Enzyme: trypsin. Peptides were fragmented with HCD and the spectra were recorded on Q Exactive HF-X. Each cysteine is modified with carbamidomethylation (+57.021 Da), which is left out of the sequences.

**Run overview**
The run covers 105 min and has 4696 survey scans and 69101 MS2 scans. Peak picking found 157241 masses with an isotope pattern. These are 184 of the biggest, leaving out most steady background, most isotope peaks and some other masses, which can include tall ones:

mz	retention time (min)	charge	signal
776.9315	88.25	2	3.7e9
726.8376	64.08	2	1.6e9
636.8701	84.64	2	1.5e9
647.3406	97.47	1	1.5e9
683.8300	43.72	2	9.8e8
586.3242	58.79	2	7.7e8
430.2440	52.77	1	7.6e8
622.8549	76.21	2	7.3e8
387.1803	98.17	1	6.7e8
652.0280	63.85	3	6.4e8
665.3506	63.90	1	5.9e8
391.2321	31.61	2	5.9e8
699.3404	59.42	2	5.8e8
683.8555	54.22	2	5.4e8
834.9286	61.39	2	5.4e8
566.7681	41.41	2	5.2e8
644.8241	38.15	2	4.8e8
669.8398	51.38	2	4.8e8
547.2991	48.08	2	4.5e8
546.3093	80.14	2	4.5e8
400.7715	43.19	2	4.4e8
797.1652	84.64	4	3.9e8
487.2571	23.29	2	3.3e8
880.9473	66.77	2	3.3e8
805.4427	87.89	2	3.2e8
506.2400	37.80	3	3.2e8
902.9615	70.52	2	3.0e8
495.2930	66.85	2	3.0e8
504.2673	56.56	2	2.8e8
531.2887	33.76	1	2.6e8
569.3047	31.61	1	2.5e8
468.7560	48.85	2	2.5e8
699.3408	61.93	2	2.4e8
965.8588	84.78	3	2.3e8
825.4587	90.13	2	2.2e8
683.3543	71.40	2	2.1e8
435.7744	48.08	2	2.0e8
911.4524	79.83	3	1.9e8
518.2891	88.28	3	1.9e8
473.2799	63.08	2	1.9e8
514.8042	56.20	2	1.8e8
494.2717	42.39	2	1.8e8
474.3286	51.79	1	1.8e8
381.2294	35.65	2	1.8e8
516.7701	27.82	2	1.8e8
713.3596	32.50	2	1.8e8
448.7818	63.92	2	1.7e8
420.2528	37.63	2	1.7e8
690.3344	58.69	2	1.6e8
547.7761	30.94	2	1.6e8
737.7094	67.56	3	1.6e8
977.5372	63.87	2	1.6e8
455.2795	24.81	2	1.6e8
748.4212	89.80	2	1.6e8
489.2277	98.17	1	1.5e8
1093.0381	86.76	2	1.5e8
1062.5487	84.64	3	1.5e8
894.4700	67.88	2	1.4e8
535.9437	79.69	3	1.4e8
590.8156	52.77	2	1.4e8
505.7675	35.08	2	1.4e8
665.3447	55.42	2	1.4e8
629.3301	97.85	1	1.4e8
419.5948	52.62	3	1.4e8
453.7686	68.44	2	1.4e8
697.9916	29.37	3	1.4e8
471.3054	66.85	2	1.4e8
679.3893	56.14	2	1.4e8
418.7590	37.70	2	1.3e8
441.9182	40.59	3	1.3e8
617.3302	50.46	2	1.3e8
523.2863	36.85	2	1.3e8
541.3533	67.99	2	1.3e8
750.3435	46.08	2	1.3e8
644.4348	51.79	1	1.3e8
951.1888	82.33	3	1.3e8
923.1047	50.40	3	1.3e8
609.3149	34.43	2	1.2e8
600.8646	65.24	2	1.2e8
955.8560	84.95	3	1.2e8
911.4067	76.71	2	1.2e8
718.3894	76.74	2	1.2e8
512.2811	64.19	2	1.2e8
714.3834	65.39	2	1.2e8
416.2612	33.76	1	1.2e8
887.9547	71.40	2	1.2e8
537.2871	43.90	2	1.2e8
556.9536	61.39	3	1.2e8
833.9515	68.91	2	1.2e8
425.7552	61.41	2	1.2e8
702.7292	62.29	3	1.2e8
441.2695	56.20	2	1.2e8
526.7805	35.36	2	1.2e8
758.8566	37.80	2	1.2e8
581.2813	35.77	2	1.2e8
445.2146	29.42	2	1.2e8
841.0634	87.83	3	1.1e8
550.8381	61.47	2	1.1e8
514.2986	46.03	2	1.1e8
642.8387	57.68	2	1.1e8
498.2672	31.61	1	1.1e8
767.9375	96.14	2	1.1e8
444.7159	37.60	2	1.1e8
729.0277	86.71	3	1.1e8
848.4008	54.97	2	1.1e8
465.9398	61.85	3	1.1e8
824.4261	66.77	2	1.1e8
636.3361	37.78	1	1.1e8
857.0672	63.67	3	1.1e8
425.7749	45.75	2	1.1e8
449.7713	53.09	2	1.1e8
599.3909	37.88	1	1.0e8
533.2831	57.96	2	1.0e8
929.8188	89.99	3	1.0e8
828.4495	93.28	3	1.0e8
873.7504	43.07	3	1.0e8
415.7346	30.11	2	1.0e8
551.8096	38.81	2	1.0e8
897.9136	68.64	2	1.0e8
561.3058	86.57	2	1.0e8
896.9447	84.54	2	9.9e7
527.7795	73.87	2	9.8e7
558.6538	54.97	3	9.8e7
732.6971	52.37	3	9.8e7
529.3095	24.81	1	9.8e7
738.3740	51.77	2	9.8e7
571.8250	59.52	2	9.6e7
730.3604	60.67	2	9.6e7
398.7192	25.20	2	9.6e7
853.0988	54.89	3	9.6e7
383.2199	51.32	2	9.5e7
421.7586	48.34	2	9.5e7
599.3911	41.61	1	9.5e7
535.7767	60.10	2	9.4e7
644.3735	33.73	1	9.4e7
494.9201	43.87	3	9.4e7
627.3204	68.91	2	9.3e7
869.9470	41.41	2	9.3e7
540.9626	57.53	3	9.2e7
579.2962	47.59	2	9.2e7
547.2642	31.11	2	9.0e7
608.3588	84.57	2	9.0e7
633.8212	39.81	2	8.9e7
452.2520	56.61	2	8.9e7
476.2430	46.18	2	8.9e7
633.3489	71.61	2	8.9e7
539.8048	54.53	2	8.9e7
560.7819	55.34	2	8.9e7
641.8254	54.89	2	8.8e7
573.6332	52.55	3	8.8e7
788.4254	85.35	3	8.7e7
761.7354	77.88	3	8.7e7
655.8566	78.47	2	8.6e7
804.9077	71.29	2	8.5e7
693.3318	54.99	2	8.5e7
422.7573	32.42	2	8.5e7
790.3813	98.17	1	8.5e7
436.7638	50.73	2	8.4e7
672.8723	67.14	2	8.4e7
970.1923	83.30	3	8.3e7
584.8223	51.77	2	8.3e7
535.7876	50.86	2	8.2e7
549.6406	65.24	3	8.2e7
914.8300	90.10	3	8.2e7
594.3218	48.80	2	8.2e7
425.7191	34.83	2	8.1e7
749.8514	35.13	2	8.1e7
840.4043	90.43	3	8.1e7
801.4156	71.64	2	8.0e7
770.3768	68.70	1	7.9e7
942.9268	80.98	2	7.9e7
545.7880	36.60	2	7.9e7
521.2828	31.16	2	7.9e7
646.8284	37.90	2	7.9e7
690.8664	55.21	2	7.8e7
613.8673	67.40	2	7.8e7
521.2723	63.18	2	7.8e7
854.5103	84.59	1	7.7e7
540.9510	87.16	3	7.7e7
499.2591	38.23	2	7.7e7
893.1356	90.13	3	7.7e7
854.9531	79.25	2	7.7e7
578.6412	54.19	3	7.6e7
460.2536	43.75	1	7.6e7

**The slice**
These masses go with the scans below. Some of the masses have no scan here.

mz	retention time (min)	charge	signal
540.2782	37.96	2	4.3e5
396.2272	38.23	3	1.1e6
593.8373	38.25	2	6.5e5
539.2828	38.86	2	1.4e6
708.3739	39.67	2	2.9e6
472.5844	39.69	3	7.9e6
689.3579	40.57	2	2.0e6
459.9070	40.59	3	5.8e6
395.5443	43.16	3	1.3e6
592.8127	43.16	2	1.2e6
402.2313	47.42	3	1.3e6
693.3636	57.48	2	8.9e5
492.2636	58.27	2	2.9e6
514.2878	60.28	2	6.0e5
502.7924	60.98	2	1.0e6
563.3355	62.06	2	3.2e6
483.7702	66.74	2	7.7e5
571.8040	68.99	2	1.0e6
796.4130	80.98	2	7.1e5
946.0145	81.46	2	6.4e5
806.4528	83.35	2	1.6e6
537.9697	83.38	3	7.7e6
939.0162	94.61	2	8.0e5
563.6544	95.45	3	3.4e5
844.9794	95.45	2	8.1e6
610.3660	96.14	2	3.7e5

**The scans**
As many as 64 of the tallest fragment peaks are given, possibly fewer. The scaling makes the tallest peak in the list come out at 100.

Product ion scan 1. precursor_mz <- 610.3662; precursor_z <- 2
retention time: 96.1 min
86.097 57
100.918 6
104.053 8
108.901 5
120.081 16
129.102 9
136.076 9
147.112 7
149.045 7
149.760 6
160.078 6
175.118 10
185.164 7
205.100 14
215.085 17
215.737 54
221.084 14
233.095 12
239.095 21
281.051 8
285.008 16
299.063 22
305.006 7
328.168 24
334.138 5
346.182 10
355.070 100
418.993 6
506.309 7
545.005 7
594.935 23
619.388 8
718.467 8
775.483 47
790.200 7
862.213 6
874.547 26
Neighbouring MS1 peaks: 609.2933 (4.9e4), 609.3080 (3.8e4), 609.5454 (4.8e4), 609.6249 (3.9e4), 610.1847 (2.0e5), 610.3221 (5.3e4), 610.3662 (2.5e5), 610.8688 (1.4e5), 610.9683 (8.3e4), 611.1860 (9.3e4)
Ions assigned: imm L/I = 86.097 | imm M = 104.053 | imm F = 120.081 | y(1)+ = 175.118 | a(2)+ = 205.100 | b(2)-H2O+ = 215.085 | b(2)+ = 233.095 | b(3)-H2O+ = 328.168 | b(3)+ = 346.182 | y(4)+ = 506.309 | y(5)+ = 619.388 | y(6)+ = 718.467 | y(7)+ = 775.483 | y(8)+ = 874.547
Likeliest peptide: MTIVGVILAFR
Estimated probability: 0.99

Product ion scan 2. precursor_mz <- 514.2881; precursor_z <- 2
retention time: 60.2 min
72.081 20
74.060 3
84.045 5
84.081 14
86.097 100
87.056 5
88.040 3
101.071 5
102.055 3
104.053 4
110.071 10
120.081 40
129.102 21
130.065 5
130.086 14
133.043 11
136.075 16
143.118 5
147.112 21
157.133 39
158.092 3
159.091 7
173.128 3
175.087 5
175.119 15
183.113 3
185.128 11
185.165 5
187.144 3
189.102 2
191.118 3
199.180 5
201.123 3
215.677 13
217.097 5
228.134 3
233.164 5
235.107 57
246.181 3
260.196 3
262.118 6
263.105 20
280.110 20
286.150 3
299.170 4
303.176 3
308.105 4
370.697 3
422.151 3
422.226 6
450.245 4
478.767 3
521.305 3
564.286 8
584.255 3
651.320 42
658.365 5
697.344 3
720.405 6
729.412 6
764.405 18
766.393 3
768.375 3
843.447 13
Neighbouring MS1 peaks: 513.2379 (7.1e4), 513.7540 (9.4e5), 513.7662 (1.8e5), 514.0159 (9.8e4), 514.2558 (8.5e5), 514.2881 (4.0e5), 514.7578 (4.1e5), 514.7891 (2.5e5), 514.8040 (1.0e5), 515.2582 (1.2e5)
Ions assigned: imm K-NH3 = 84.081 | imm L/I = 86.097 | imm N = 87.056 | imm H = 110.071 | imm F = 120.081 | y(1)-H2O+ = 129.102 | y(1)-NH3+ = 130.086 | y(1)+ = 147.112 | a(2)+ = 157.133 | b(2)+ = 185.128 | internal IN = 228.134 | y(2)+ = 260.196 | internal NF = 262.118 | b(3)+ = 299.170 | y(7)++ = 422.226 | y(8)++ = 478.767 | y(4)+ = 521.305 | y(5)+ = 658.365 | b(7)+ = 768.375 | y(7)+ = 843.447
Likeliest peptide: AINAHNFLK
Estimated probability: 0.99

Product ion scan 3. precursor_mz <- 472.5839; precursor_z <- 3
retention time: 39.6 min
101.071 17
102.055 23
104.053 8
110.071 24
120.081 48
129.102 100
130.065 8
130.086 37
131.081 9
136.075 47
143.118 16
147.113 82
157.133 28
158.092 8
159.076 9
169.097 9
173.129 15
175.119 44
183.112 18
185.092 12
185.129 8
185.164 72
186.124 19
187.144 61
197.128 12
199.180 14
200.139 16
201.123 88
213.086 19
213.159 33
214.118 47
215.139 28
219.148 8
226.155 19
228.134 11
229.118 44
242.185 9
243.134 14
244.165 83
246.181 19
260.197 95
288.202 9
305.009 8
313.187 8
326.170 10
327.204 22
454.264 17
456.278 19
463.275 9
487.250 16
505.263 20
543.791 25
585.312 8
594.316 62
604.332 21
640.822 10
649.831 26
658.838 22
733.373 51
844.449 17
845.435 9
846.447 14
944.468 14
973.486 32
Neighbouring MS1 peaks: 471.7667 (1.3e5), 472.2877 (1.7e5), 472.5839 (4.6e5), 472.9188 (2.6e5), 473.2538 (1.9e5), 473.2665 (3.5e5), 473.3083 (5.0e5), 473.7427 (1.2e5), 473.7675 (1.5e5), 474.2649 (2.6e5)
Ions assigned: imm E = 102.055 | y(1)-H2O+ = 129.102 | y(1)-NH3+ = 130.086 | y(1)+ = 147.113 | a(2)+ = 201.123 | y(2)-H2O+ = 226.155 | b(2)+ = 229.118 | y(2)+ = 244.165 | y(3)-H2O+ = 313.187 | y(8)++ = 487.250 | y(9)++ = 543.791 | y(10)-H2O++ = 585.312 | y(10)++ = 594.316 | y(11)-H2O++ = 649.831 | y(11)++ = 658.838 | y(7)+ = 844.449 | y(8)+ = 973.486
Likeliest peptide: VETLEEDRISPK
Estimated probability: 0.99

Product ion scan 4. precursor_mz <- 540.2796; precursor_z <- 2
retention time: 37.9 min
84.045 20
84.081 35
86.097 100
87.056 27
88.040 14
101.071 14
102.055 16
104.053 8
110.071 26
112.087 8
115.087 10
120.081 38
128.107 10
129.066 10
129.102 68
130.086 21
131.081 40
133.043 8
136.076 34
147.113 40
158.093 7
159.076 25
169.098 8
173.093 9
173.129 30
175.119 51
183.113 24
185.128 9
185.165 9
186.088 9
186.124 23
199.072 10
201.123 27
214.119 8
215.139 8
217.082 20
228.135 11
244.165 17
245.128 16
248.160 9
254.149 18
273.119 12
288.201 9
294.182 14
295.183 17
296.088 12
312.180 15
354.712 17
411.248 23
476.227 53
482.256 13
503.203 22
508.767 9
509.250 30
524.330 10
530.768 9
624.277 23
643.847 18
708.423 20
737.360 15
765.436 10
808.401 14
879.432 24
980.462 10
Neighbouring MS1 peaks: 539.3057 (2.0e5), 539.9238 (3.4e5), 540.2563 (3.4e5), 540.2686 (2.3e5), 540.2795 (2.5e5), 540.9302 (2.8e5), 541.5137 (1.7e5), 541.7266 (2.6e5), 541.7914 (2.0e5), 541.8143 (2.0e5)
Ions assigned: imm L/I = 86.097 | imm N = 87.056 | imm D = 88.040 | imm R-NH3 = 112.087 | imm Y = 136.076 | y(1)-NH3+ = 158.093 | a(2)+ = 173.129 | y(1)+ = 175.119 | b(2)-H2O+ = 183.113 | b(2)+ = 201.123 | a(3)+ = 244.165 | b(3)-H2O+ = 254.149 | y(4)+ = 509.250 | y(5)+ = 624.277 | y(6)+ = 737.360 | y(7)+ = 808.401 | y(8)+ = 879.432 | y(9)+ = 980.462
Likeliest peptide: VTAAIDYGNR
Estimated probability: 0.98

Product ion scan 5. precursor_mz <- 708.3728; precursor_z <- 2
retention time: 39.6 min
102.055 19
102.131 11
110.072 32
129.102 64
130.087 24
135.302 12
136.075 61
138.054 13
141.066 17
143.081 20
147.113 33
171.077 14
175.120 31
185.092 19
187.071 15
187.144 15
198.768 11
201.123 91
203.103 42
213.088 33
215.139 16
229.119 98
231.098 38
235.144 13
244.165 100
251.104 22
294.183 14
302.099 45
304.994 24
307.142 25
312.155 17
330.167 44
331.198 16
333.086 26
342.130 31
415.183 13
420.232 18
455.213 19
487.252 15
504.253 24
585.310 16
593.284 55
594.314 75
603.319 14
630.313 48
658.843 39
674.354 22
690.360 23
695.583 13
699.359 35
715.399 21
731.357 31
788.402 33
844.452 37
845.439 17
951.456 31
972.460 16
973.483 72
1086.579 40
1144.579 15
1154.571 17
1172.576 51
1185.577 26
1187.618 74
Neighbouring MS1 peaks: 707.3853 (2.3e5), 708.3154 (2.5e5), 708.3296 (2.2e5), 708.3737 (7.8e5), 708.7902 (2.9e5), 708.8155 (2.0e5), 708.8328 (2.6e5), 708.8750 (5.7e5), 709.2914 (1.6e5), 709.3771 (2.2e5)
The same neutral mass as scan 3, at another charge and at about the same time. Shared peaks include scan 3's b(2)+, y(1)+, y(2)+, y(7)+, y(8)+, y(8)++, y(10)++ and y(11)++.
Ions assigned: imm E = 102.055 | y(1)-H2O+ = 129.102 | y(1)-NH3+ = 130.087 | y(1)+ = 147.113 | internal SP = 185.092 | internal TL-CO = 187.144 | a(2)+ = 201.123 | internal ET-CO = 203.103 | internal ET-H2O = 213.088 | internal TL = 215.139 | b(2)+ = 229.119 | internal ET = 231.098 | y(2)+ = 244.165 | b(3)-H2O+ = 312.155 | b(3)+ = 330.167 | y(3)+ = 331.198 | y(8)++ = 487.252 | y(10)-H2O++ = 585.310 | y(10)++ = 594.314 | y(11)++ = 658.843 | prec-H2O++ = 699.359 | y(6)+ = 715.399 | y(7)+ = 844.452 | b(8)+ = 972.460 | y(8)+ = 973.483 | y(9)+ = 1086.579 | a(10)+ = 1144.579 | b(10)-H2O+ = 1154.571 | b(10)+ = 1172.576 | y(10)+ = 1187.618
Likeliest peptide: VETLEEDRISPK
Estimated probability: 0.99

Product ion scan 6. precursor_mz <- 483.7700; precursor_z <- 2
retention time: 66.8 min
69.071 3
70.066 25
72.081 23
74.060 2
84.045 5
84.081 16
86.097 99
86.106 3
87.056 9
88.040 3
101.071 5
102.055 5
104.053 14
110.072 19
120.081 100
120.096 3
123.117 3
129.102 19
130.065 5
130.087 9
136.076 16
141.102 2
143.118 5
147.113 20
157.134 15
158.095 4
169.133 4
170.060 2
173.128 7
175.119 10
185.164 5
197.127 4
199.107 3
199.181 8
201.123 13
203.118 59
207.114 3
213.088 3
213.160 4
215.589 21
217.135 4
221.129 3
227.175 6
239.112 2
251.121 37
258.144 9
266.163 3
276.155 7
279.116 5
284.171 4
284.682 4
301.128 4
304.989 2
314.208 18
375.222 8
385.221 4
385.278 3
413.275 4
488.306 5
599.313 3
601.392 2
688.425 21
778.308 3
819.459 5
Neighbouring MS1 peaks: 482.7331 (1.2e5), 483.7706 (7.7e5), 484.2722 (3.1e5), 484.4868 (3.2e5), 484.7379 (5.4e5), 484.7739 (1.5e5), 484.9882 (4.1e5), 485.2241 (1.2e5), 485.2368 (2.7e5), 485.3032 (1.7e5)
Ions assigned: imm V = 72.081 | imm E-H2O = 84.045 | imm K-NH3 = 84.081 | imm L/I = 86.097 | imm E = 102.055 | imm M = 104.053 | imm F = 120.081 | y(1)-H2O+ = 129.102 | y(1)-NH3+ = 130.087 | y(1)+ = 147.113 | internal SL-CO = 173.128 | internal LV-CO = 185.164 | internal LL-CO = 199.181 | internal SL = 201.123 | internal LV = 213.160 | internal LL = 227.175 | a(2)+ = 251.121 | y(2)-H2O+ = 258.144 | y(2)+ = 276.155 | b(2)+ = 279.116 | internal SLL = 314.208 | y(3)+ = 375.222 | internal SLLV = 413.275 | y(4)+ = 488.306 | y(5)+ = 601.392 | y(6)+ = 688.425 | y(7)+ = 819.459
Likeliest peptide: FMSLLVEK
Estimated probability: 0.99

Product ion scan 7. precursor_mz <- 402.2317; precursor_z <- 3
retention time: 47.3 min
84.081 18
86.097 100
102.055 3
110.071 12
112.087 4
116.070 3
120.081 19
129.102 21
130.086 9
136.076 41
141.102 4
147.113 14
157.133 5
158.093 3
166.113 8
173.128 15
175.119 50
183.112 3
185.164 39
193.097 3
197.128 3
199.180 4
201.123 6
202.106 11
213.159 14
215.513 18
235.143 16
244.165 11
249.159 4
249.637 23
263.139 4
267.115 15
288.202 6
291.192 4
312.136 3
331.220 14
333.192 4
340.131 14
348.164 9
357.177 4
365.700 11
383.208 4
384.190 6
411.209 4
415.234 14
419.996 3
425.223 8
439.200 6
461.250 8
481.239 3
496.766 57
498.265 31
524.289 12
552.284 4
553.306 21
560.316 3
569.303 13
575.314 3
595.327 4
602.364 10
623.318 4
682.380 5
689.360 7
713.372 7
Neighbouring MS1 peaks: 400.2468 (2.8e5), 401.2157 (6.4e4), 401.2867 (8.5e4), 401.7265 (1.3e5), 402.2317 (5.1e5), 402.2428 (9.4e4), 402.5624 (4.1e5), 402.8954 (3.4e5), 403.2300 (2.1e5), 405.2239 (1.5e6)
Ions assigned: imm L/I = 86.097 | imm R-NH3 = 112.087 | imm Y = 136.076 | y(1)-NH3+ = 158.093 | y(2)++ = 166.113 | y(1)+ = 175.119 | a(2)+ = 185.164 | b(2)+ = 213.159 | internal YV-CO = 235.143 | internal YV = 263.139 | y(2)+ = 331.220 | y(6)++ = 365.700 | y(7)++ = 415.234 | y(8)++ = 496.766 | y(9)++ = 553.306 | y(6)-NH3+ = 713.372
Likeliest peptide: VLYVGNLDRR
Estimated probability: 0.95

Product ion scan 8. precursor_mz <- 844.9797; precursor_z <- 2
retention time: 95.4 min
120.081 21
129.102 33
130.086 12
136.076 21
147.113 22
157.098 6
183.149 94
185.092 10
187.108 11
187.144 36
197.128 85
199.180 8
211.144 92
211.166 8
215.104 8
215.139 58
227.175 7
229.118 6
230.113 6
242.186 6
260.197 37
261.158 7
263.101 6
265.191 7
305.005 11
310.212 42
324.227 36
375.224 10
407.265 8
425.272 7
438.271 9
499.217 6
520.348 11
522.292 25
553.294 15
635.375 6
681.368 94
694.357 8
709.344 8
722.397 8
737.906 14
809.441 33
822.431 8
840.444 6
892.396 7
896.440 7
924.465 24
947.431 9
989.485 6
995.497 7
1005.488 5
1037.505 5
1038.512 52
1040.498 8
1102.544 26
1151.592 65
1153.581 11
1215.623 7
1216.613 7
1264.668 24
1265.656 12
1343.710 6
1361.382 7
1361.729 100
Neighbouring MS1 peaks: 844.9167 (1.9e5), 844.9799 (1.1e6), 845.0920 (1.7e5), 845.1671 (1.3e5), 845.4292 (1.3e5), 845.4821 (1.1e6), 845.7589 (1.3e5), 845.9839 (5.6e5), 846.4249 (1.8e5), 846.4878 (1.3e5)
Ions assigned: imm F = 120.081 | y(1)-H2O+ = 129.102 | y(1)-NH3+ = 130.086 | y(1)+ = 147.113 | internal IP-CO = 183.149 | a(2)+ = 187.144 | b(2)-H2O+ = 197.128 | internal LL-CO = 199.180 | internal IP = 211.144 | b(2)+ = 215.139 | internal LL = 227.175 | internal DL = 229.118 | y(2)-H2O+ = 242.186 | y(2)+ = 260.197 | internal IF = 261.158 | internal FD = 263.101 | b(3)-H2O+ = 310.212 | internal IPL = 324.227 | y(3)+ = 375.224 | b(4)-H2O+ = 407.265 | b(4)+ = 425.272 | internal PLLN = 438.271 | b(5)-H2O+ = 520.348 | y(4)+ = 522.292 | internal PLLND = 553.294 | y(5)+ = 635.375 | y(12)++ = 681.368 | y(13)++ = 737.906 | y(7)+ = 809.441 | y(8)+ = 924.465 | y(9)+ = 1038.512 | y(10)+ = 1151.592 | y(11)+ = 1264.668 | y(12)-H2O+ = 1343.710 | y(12)+ = 1361.729
Likeliest peptide: ITIPLLNDSSIFDLK
Estimated probability: 0.99

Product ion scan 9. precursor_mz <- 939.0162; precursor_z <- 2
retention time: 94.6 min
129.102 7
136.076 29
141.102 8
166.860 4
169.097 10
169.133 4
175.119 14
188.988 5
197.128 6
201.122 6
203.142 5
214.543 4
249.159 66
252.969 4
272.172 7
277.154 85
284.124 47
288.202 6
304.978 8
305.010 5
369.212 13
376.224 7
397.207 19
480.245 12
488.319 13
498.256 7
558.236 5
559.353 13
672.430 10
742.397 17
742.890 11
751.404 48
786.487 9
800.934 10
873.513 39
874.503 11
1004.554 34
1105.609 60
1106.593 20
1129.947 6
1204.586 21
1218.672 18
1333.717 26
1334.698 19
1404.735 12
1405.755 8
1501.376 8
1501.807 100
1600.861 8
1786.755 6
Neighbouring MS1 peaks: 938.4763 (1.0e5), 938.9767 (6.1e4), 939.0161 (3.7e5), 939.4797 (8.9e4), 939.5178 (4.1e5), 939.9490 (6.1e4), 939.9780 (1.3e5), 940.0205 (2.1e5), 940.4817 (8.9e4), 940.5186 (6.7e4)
Ions assigned: imm Y = 136.076 | internal PA-CO = 141.102 | internal PA = 169.097 | internal VP-CO = 169.133 | y(1)+ = 175.119 | internal VP = 197.128 | internal SI = 201.122 | a(2)+ = 249.159 | b(2)+ = 277.154 | internal PAD = 284.124 | y(2)+ = 288.202 | b(3)+ = 376.224 | internal PADL = 397.207 | y(4)+ = 488.319 | internal PADLT = 498.256 | y(5)+ = 559.353 | y(6)+ = 672.430 | y(14)-H2O++ = 742.397 | y(14)-NH3++ = 742.890 | y(14)++ = 751.404 | y(7)+ = 786.487 | y(15)++ = 800.934 | y(8)+ = 873.513 | y(9)+ = 1004.554 | y(10)+ = 1105.609 | y(11)+ = 1218.672 | y(12)+ = 1333.717 | y(13)+ = 1404.735 | y(14)+ = 1501.807 | y(15)+ = 1600.861
Likeliest peptide: YLVPADLTMSNLASIIR
Estimated probability: 0.99

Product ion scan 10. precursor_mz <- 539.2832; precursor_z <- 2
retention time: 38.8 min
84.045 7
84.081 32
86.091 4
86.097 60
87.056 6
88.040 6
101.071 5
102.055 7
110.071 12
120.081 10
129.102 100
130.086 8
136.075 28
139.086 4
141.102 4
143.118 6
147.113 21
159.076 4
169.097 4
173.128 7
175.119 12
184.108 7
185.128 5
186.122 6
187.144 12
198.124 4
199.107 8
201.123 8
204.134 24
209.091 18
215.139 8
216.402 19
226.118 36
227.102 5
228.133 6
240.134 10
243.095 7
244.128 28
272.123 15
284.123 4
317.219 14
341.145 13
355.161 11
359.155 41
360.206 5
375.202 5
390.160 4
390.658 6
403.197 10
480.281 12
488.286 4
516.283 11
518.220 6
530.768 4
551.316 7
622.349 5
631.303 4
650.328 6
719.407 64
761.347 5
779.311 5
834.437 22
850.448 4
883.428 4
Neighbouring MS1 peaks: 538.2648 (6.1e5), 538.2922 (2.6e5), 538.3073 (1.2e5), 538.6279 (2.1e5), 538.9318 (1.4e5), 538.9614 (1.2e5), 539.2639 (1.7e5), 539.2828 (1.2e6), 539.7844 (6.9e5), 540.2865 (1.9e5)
Ions assigned: imm K-NH3 = 84.081 | imm L/I = 86.097 | a(1)+ = 88.040 | y(1)-H2O+ = 129.102 | y(1)-NH3+ = 130.086 | imm Y = 136.075 | internal PA-CO = 141.102 | y(1)+ = 147.113 | internal PA = 169.097 | y(2)-H2O+ = 186.122 | y(2)+ = 204.134 | b(2)-H2O+ = 226.118 | b(2)-NH3+ = 227.102 | internal PAA = 240.134 | b(2)+ = 244.128 | internal DPA = 284.123 | y(3)+ = 317.219 | b(3)-H2O+ = 341.145 | internal DPAA = 355.161 | b(3)+ = 359.155 | y(7)++ = 360.206 | internal PAAY = 403.197 | y(4)+ = 480.281 | internal PAAYL = 516.283 | prec-NH3++ = 530.768 | y(5)+ = 551.316 | y(6)+ = 622.349 | y(7)+ = 719.407 | b(7)+ = 761.347 | y(8)+ = 834.437
Likeliest peptide: DKDPAAYLGK
Estimated probability: 0.99

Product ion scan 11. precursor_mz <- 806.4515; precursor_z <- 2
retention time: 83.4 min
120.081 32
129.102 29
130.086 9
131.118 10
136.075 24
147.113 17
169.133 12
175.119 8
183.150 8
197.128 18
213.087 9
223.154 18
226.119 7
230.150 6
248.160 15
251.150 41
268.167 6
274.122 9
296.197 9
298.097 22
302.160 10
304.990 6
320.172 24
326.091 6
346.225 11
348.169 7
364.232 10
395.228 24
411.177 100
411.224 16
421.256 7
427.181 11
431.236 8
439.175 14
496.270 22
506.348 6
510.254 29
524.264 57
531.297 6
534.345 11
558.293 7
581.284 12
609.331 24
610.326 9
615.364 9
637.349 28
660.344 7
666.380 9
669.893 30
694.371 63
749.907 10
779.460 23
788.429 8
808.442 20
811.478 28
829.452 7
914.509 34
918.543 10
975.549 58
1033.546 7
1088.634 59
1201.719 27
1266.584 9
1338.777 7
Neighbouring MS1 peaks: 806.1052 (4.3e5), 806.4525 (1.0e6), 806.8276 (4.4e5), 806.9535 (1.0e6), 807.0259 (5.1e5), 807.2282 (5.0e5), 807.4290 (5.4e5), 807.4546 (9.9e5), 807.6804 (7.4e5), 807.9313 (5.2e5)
Ions assigned: imm F = 120.081 | y(1)-H2O+ = 129.102 | y(1)-NH3+ = 130.086 | y(1)+ = 147.113 | internal PV-CO = 169.133 | internal PV = 197.128 | internal HL-CO = 223.154 | y(2)-H2O+ = 230.150 | y(2)+ = 248.160 | internal HL = 251.150 | internal GIP = 268.167 | b(2)+ = 274.122 | internal PVV = 296.197 | internal CH = 298.097 | internal HLL = 364.232 | y(3)+ = 395.228 | b(3)+ = 411.177 | internal PVVD = 411.224 | internal HLLG = 421.256 | a(4)+ = 496.270 | y(4)+ = 510.254 | b(4)+ = 524.264 | internal PVVDF = 558.293 | b(5)+ = 637.349 | a(6)+ = 666.380 | y(12)++ = 669.893 | b(6)+ = 694.371 | y(13)++ = 749.907 | y(9)+ = 975.549 | y(10)+ = 1088.634 | y(11)+ = 1201.719 | y(12)+ = 1338.777
Likeliest peptide: ICHLLGIPVVDFTK
Estimated probability: 0.99

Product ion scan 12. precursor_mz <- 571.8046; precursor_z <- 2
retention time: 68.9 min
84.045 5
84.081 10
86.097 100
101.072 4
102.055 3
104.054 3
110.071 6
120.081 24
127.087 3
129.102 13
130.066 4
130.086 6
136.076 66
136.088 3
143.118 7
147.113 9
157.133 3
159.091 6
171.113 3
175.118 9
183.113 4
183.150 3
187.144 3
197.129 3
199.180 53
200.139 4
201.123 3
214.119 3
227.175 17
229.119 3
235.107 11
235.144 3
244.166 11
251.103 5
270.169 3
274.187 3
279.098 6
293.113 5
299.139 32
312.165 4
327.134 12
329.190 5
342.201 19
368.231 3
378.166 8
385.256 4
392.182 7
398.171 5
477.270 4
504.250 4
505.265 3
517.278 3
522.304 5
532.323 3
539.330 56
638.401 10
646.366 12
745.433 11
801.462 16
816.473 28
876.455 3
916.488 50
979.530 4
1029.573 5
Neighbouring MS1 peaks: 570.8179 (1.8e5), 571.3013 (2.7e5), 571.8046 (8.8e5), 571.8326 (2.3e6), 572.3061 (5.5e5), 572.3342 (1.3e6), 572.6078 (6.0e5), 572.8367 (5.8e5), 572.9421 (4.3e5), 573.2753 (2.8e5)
Ions assigned: imm L/I = 86.097 | imm F = 120.081 | imm Y = 136.076 | internal AV-CO = 143.118 | internal AV = 171.113 | y(1)+ = 175.118 | internal VN = 214.119 | internal YA = 235.107 | a(2)+ = 299.139 | b(2)+ = 327.134 | y(3)-NH3+ = 368.231 | y(3)+ = 385.256 | b(3)+ = 398.171 | y(4)+ = 532.323 | y(5)+ = 646.366 | y(6)+ = 745.433 | y(7)+ = 816.473 | y(8)+ = 979.530
Likeliest peptide: YYAVNFPLR
Estimated probability: 0.99
Likely co-fragmented peptide: LLDYVPIGPR (2+, m/z 571.83): b(2)+ = 227.175 | b(3)+ = 342.201 | b(4)+ = 505.265 | y(5)+ = 539.330 | y(6)+ = 638.401 | y(7)+ = 801.462 | y(8)+ = 916.488 | y(9)+ = 1029.573

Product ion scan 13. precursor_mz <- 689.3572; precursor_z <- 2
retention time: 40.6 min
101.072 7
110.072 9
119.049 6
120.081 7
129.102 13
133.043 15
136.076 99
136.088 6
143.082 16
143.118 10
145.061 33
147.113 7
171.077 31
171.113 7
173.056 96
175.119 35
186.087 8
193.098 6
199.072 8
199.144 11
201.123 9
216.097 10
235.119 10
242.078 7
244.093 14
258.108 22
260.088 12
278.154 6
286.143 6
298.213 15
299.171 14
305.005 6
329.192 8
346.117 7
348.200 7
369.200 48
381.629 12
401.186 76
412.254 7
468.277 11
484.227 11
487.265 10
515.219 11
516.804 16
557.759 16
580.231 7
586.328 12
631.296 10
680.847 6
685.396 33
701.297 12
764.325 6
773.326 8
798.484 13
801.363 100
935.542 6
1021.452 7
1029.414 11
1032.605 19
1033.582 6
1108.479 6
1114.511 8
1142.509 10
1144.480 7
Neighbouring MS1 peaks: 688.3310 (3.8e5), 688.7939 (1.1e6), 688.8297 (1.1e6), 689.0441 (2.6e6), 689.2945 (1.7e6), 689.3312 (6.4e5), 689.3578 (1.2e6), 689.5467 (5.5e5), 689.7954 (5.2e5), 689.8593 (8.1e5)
Ions assigned: imm H = 110.072 | imm C(cam) = 133.043 | y(1)+ = 175.119 | b(2)+ = 186.087 | y(3)+ = 329.192 | b(3)+ = 346.117 | y(9)++ = 468.277 | y(5)+ = 487.265 | y(10)++ = 516.804 | b(5)+ = 580.231 | y(6)+ = 586.328 | prec-NH3++ = 680.847 | y(7)+ = 685.396 | y(8)+ = 798.484 | y(9)+ = 935.542 | y(10)+ = 1032.605
Likeliest peptide: ANCPHIVVGTPGR
Estimated probability: 0.99

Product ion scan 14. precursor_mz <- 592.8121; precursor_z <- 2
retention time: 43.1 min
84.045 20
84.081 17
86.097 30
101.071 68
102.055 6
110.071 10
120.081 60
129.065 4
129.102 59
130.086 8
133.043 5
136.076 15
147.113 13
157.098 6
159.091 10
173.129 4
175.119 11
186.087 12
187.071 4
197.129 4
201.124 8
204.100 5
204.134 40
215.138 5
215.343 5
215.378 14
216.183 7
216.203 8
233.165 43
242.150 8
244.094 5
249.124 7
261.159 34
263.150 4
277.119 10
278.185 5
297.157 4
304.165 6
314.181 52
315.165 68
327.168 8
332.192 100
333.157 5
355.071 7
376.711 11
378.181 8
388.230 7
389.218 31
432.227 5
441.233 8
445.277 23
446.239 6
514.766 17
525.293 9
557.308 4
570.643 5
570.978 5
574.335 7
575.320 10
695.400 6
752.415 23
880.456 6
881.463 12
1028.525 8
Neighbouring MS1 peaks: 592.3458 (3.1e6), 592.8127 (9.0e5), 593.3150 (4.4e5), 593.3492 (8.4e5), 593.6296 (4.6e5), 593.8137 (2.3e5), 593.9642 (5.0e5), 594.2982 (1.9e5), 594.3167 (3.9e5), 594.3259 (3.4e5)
Ions assigned: imm E-H2O = 84.045 | imm L/I = 86.097 | imm E = 102.055 | imm H = 110.071 | imm F = 120.081 | a(2)+ = 129.102 | b(2)+ = 157.098 | y(1)+ = 175.119 | internal EGG = 244.094 | b(3)+ = 304.165 | y(3)-NH3+ = 314.181 | y(8)++ = 376.711 | y(4)+ = 388.230 | y(9)-H2O++ = 432.227 | y(9)++ = 441.233 | y(10)++ = 514.766 | y(5)+ = 525.293 | y(7)+ = 695.400 | y(8)+ = 752.415 | y(9)+ = 881.463 | y(10)+ = 1028.525
Likeliest peptide: GVFEGGLHGGVR
Estimated probability: 0.99

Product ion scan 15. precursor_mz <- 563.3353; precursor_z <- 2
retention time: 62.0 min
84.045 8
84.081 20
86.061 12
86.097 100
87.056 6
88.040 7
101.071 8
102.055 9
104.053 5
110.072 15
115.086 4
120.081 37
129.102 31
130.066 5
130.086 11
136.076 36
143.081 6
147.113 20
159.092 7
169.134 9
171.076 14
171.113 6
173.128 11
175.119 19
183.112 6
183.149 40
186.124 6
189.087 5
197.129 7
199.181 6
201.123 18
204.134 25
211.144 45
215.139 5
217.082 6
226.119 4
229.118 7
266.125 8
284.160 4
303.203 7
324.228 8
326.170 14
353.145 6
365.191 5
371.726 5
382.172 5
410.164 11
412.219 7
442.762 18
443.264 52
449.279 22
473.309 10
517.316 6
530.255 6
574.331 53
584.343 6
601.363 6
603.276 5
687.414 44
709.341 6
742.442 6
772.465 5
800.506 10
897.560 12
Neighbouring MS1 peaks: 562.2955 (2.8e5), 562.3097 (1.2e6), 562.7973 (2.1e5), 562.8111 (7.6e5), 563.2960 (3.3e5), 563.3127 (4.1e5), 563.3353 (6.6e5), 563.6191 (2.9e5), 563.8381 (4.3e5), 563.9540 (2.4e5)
Ions assigned: imm L/I = 86.097 | imm D = 88.040 | y(1)+ = 175.119 | a(2)+ = 201.123 | b(2)+ = 229.118 | internal PLI = 324.228 | b(3)+ = 326.170 | y(9)++ = 449.279 | y(6)+ = 574.331 | y(7)+ = 687.414 | y(8)+ = 800.506 | y(9)+ = 897.560
Likeliest peptide: LDPLIGATVAR
Estimated probability: 0.99

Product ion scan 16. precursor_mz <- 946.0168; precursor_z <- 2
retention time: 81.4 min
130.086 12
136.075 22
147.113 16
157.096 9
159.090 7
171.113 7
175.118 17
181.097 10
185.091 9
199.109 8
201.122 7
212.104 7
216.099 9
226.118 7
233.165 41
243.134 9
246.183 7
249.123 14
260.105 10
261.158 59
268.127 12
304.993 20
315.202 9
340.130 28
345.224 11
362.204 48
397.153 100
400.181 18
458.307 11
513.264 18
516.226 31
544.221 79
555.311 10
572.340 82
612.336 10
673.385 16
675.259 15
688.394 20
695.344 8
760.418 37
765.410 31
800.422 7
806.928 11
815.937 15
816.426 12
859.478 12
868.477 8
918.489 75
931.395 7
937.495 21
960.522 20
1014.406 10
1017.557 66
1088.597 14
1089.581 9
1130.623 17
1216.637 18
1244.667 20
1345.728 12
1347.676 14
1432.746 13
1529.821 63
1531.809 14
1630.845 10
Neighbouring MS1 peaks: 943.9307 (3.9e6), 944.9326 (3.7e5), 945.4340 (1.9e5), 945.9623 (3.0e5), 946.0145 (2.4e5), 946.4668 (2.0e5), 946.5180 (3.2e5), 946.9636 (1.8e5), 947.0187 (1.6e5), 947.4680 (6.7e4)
Ions assigned: internal PS-CO = 157.096 | internal IG = 171.113 | y(1)+ = 175.118 | internal TP-H2O = 181.097 | internal PS = 185.091 | internal TP = 199.109 | internal VT = 201.122 | internal TN = 216.099 | a(2)+ = 233.165 | internal EI = 243.134 | internal FT = 249.123 | b(2)+ = 261.158 | y(3)+ = 345.224 | b(3)+ = 362.204 | internal PSTN = 400.181 | y(4)+ = 458.307 | internal PSTNL = 513.264 | internal PSTNLV = 612.336 | y(6)+ = 688.394 | y(14)++ = 765.410 | y(7)-NH3+ = 800.422 | y(15)-H2O++ = 806.928 | y(15)++ = 815.937 | y(8)+ = 918.489 | prec-NH3++ = 937.495 | y(9)+ = 1017.557 | y(10)+ = 1130.623 | y(11)+ = 1244.667 | y(12)+ = 1345.728 | y(13)+ = 1432.746 | y(14)+ = 1529.821 | y(15)+ = 1630.845
Likeliest peptide: IFTPSTNLVTETEIGLR
Estimated probability: 0.99

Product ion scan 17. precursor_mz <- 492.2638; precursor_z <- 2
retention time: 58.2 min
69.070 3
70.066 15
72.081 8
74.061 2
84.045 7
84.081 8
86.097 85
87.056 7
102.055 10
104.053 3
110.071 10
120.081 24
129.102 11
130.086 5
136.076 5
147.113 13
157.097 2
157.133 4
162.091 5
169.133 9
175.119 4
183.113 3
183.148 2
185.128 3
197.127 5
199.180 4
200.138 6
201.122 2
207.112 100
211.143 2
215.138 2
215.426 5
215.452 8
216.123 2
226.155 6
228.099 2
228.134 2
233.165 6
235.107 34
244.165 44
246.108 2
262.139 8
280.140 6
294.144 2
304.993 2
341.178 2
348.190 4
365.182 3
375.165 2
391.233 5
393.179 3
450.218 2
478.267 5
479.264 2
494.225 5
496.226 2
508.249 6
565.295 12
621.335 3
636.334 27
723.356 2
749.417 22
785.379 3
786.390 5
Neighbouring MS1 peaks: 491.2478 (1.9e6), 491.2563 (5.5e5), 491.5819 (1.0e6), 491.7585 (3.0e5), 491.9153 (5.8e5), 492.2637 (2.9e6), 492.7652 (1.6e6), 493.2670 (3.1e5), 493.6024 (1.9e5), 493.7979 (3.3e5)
Ions assigned: imm V = 72.081 | imm E-H2O = 84.045 | imm K-NH3 = 84.081 | imm L/I = 86.097 | imm N = 87.056 | imm E = 102.055 | imm F = 120.081 | y(1)-H2O+ = 129.102 | y(1)-NH3+ = 130.086 | y(1)+ = 147.113 | a(2)+ = 207.112 | b(2)+ = 235.107 | b(3)+ = 348.190 | y(5)+ = 636.334 | y(6)+ = 749.417
Likeliest peptide: SFLVFENK
Estimated probability: 0.70

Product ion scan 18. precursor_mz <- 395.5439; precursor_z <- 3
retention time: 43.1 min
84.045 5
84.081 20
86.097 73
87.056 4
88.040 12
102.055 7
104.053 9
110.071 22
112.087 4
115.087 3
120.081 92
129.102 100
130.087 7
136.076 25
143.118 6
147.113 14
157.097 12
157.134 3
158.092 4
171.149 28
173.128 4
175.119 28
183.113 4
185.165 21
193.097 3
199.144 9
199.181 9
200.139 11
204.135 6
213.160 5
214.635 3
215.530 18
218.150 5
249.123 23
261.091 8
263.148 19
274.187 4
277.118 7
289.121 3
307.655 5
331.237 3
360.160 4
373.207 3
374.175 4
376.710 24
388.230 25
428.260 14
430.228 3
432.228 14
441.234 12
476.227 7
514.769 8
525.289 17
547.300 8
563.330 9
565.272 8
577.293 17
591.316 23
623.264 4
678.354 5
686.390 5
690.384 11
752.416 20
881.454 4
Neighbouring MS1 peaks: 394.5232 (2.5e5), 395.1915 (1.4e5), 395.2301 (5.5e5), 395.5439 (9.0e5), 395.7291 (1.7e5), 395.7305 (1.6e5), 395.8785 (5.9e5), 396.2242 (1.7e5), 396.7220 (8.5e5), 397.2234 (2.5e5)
Same neutral mass as scan 14, at another charge and at about the same time. Shared peaks include scan 14's y(1)+, y(4)+, y(5)+, y(8)+, y(8)++, y(9)+, y(9)++ and y(10)++.
Ions assigned: imm E-H2O = 84.045 | imm L/I = 86.097 | imm E = 102.055 | imm H = 110.071 | imm R-NH3 = 112.087 | imm F = 120.081 | a(2)+ = 129.102 | b(2)+ = 157.097 | y(1)-NH3+ = 158.092 | y(1)+ = 175.119 | internal FE-CO = 249.123 | y(5)++ = 263.148 | y(2)+ = 274.187 | internal FE = 277.118 | y(8)++ = 376.710 | y(4)+ = 388.230 | y(9)-H2O++ = 432.228 | y(9)++ = 441.234 | y(10)++ = 514.769 | y(5)+ = 525.289 | y(8)+ = 752.416 | y(9)+ = 881.454
Likeliest peptide: GVFEGGLHGGVR
Estimated probability: 0.99

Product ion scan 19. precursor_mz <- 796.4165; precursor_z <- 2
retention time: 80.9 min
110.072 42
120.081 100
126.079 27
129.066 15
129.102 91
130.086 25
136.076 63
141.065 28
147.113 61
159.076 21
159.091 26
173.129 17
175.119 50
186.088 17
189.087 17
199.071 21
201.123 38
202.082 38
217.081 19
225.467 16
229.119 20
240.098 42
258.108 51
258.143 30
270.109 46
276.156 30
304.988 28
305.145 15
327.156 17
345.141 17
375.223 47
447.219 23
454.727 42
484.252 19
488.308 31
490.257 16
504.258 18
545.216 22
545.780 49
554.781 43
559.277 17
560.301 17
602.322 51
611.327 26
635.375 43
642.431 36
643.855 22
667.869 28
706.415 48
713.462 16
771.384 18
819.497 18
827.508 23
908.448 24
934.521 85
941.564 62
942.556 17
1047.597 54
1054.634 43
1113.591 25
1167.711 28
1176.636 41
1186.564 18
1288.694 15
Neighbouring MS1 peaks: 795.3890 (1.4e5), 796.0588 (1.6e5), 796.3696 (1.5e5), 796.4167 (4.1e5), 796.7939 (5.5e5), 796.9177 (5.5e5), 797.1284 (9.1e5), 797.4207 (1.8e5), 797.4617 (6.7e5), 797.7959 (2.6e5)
Ions assigned: imm F = 120.081 | y(1)-H2O+ = 129.102 | y(1)-NH3+ = 130.086 | b(2)-H2O+ = 141.065 | y(1)+ = 147.113 | b(2)+ = 159.076 | y(2)-H2O+ = 258.143 | b(3)-H2O+ = 270.109 | y(2)+ = 276.156 | internal SEQ = 345.141 | y(3)+ = 375.223 | internal DLAF = 447.219 | y(4)+ = 488.308 | b(5)+ = 545.216 | y(5)+ = 635.375 | y(11)-H2O++ = 643.855 | y(6)+ = 706.415 | y(7)+ = 819.497 | y(8)+ = 934.521 | y(9)+ = 1047.597 | y(10)+ = 1176.636
Likeliest peptide: ASEQELDLAFIVEK
Estimated probability: 0.99

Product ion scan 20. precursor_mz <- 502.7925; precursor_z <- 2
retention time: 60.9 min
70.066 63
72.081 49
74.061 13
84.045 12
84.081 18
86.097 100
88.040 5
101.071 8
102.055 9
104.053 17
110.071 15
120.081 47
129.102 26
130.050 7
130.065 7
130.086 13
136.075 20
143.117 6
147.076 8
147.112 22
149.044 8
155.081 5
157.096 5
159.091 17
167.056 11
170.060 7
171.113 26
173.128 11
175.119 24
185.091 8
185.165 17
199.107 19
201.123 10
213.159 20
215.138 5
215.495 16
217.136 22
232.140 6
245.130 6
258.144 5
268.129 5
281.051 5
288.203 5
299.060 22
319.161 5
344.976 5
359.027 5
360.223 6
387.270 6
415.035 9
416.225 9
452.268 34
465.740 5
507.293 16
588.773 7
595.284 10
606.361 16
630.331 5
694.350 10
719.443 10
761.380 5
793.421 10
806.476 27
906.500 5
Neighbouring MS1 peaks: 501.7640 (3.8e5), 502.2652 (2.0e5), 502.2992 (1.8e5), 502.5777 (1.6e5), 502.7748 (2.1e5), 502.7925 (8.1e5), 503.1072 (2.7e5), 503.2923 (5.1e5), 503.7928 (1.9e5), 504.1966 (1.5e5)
Ions assigned: imm P = 70.066 | imm V = 72.081 | a(1)+ = 74.061 | imm K-NH3 = 84.081 | imm L/I = 86.097 | imm F = 120.081 | y(1)-H2O+ = 129.102 | y(1)-NH3+ = 130.086 | y(1)+ = 147.112 | internal GV = 157.096 | a(2)+ = 171.113 | internal SL-CO = 173.128 | internal PS = 185.091 | internal LV-CO = 185.165 | b(2)+ = 199.107 | internal SL = 201.123 | internal LV = 213.159 | a(3)+ = 258.144 | b(3)-H2O+ = 268.129 | y(4)+ = 360.223 | y(9)++ = 452.268 | y(5)+ = 507.293 | y(6)+ = 606.361 | y(7)+ = 719.443 | y(8)+ = 806.476
Likeliest peptide: TPSLVFGGVK
Estimated probability: 0.99

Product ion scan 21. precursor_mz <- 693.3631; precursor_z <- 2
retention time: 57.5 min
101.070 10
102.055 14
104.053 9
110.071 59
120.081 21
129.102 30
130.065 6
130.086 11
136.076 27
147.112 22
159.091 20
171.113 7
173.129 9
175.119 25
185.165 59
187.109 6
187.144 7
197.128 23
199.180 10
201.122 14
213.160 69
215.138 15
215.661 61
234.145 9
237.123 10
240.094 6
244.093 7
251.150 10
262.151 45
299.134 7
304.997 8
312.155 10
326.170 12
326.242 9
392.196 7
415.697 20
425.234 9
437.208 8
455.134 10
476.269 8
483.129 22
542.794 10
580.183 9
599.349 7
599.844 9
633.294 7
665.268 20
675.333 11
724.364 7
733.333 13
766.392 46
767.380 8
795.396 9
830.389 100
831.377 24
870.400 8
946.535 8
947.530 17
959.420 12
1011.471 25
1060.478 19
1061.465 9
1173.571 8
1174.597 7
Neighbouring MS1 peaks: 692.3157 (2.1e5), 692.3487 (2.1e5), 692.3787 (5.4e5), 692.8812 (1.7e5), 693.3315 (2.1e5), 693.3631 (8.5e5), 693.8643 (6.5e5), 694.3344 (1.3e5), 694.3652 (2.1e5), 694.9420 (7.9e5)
Ions assigned: imm E = 102.055 | imm M = 104.053 | y(1)-H2O+ = 129.102 | y(1)-NH3+ = 130.086 | y(1)+ = 147.112 | a(2)+ = 185.165 | b(2)+ = 213.160 | b(3)+ = 326.242 | y(7)++ = 415.697 | y(6)+ = 733.333 | y(7)-CH4SO+ = 766.392 | y(7)+ = 830.389 | y(8)+ = 959.420 | y(9)+ = 1060.478 | y(10)+ = 1173.571
Likeliest peptide: VLLTEPPM(ox)NPMK
Estimated probability: 0.65
Alternative assignments: VLLTEPPMNPM(ox)K, 0.35
These differ only in where the modification sits.

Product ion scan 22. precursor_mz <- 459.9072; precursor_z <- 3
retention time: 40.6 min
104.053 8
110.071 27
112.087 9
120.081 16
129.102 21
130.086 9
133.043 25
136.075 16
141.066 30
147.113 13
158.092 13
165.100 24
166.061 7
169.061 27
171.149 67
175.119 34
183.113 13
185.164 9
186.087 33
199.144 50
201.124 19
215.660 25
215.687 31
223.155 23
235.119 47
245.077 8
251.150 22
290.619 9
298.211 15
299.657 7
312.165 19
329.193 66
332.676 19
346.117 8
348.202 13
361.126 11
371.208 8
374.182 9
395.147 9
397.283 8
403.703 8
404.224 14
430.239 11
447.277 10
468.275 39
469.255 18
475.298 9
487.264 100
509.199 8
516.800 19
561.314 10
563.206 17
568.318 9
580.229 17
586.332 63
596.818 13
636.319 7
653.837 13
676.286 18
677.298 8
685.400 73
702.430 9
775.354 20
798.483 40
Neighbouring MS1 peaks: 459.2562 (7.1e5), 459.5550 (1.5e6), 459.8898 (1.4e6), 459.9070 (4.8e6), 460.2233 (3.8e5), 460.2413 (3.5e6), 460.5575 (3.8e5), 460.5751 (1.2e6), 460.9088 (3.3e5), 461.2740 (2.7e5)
Same neutral mass as scan 13, at another charge and at about the same time. Recurring here: that scan's y(1)+, y(3)+, y(5)+, y(6)+, y(7)+, y(8)+, y(9)++ and y(10)++.
Ions assigned: imm H = 110.071 | imm R-NH3 = 112.087 | imm C(cam) = 133.043 | a(2)+ = 158.092 | y(3)++ = 165.100 | b(2)-NH3+ = 169.061 | internal VV-CO = 171.149 | y(1)+ = 175.119 | b(2)+ = 186.087 | internal VV = 199.144 | internal HI-CO = 223.155 | internal PH = 235.119 | internal HI = 251.150 | b(5)++ = 290.619 | y(3)-NH3+ = 312.165 | y(3)+ = 329.193 | b(3)+ = 346.117 | internal PHI = 348.202 | internal CPH = 395.147 | y(4)+ = 430.239 | y(9)++ = 468.275 | y(5)-H2O+ = 469.255 | y(5)+ = 487.264 | y(10)++ = 516.800 | b(5)-NH3+ = 563.206 | y(6)-H2O+ = 568.318 | b(5)+ = 580.229 | y(6)+ = 586.332 | y(11)++ = 596.818 | y(12)++ = 653.837 | b(6)-NH3+ = 676.286 | y(7)+ = 685.400 | b(7)-NH3+ = 775.354 | y(8)+ = 798.483
Likeliest peptide: ANCPHIVVGTPGR
Estimated probability: 0.99

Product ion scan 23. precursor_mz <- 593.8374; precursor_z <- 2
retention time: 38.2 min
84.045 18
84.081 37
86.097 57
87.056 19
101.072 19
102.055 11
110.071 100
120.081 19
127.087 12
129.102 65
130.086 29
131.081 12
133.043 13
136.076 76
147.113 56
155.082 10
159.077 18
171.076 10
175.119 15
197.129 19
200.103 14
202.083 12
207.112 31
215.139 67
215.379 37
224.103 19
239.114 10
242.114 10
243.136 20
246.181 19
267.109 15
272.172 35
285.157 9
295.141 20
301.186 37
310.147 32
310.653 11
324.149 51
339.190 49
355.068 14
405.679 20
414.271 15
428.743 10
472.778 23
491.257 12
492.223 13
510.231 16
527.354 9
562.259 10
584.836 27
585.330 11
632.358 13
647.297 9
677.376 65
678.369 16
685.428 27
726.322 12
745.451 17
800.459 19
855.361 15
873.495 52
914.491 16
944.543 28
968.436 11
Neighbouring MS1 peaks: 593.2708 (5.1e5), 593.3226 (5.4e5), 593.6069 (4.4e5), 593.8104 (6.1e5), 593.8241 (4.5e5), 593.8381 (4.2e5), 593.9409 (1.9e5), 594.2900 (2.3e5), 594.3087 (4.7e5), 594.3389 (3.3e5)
Ions assigned: imm E-H2O = 84.045 | imm K-NH3 = 84.081 | imm L/I = 86.097 | imm Q = 101.072 | a(1)+ = 102.055 | y(1)-H2O+ = 129.102 | y(1)-NH3+ = 130.086 | y(1)+ = 147.113 | a(2)+ = 215.139 | b(2)+ = 243.136 | y(2)+ = 246.181 | y(7)-NH3++ = 428.743 | y(8)++ = 472.778 | prec-H2O++ = 584.836 | prec-NH3++ = 585.330 | y(5)+ = 632.358 | y(6)+ = 745.451 | y(7)+ = 873.495 | y(8)+ = 944.543
Likeliest peptide: EIAQLKEEVK
Estimated probability: 0.99

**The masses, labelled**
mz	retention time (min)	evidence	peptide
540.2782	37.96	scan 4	VTAAIDYGNR
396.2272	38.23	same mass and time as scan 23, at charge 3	EIAQLKEEVK
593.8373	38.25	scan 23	EIAQLKEEVK
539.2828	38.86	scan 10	DKDPAAYLGK
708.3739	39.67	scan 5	VETLEEDRISPK
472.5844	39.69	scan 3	VETLEEDRISPK
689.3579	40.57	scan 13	ANCPHIVVGTPGR
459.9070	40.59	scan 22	ANCPHIVVGTPGR
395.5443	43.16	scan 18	GVFEGGLHGGVR
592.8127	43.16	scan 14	GVFEGGLHGGVR
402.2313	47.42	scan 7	VLYVGNLDRR
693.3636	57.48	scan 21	VLLTEPPM(ox)NPMK (site uncertain)
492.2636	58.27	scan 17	SFLVFENK (uncertain)
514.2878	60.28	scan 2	AINAHNFLK
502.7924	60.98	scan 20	TPSLVFGGVK
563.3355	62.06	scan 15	LDPLIGATVAR
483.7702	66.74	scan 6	FMSLLVEK
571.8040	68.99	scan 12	YYAVNFPLR
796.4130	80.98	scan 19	ASEQELDLAFIVEK
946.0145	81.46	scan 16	IFTPSTNLVTETEIGLR
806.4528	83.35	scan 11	ICHLLGIPVVDFTK
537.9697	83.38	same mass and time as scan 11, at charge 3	ICHLLGIPVVDFTK
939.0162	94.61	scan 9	YLVPADLTMSNLASIIR
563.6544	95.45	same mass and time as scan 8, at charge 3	ITIPLLNDSSIFDLK
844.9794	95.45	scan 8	ITIPLLNDSSIFDLK
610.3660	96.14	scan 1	MTIVGVILAFR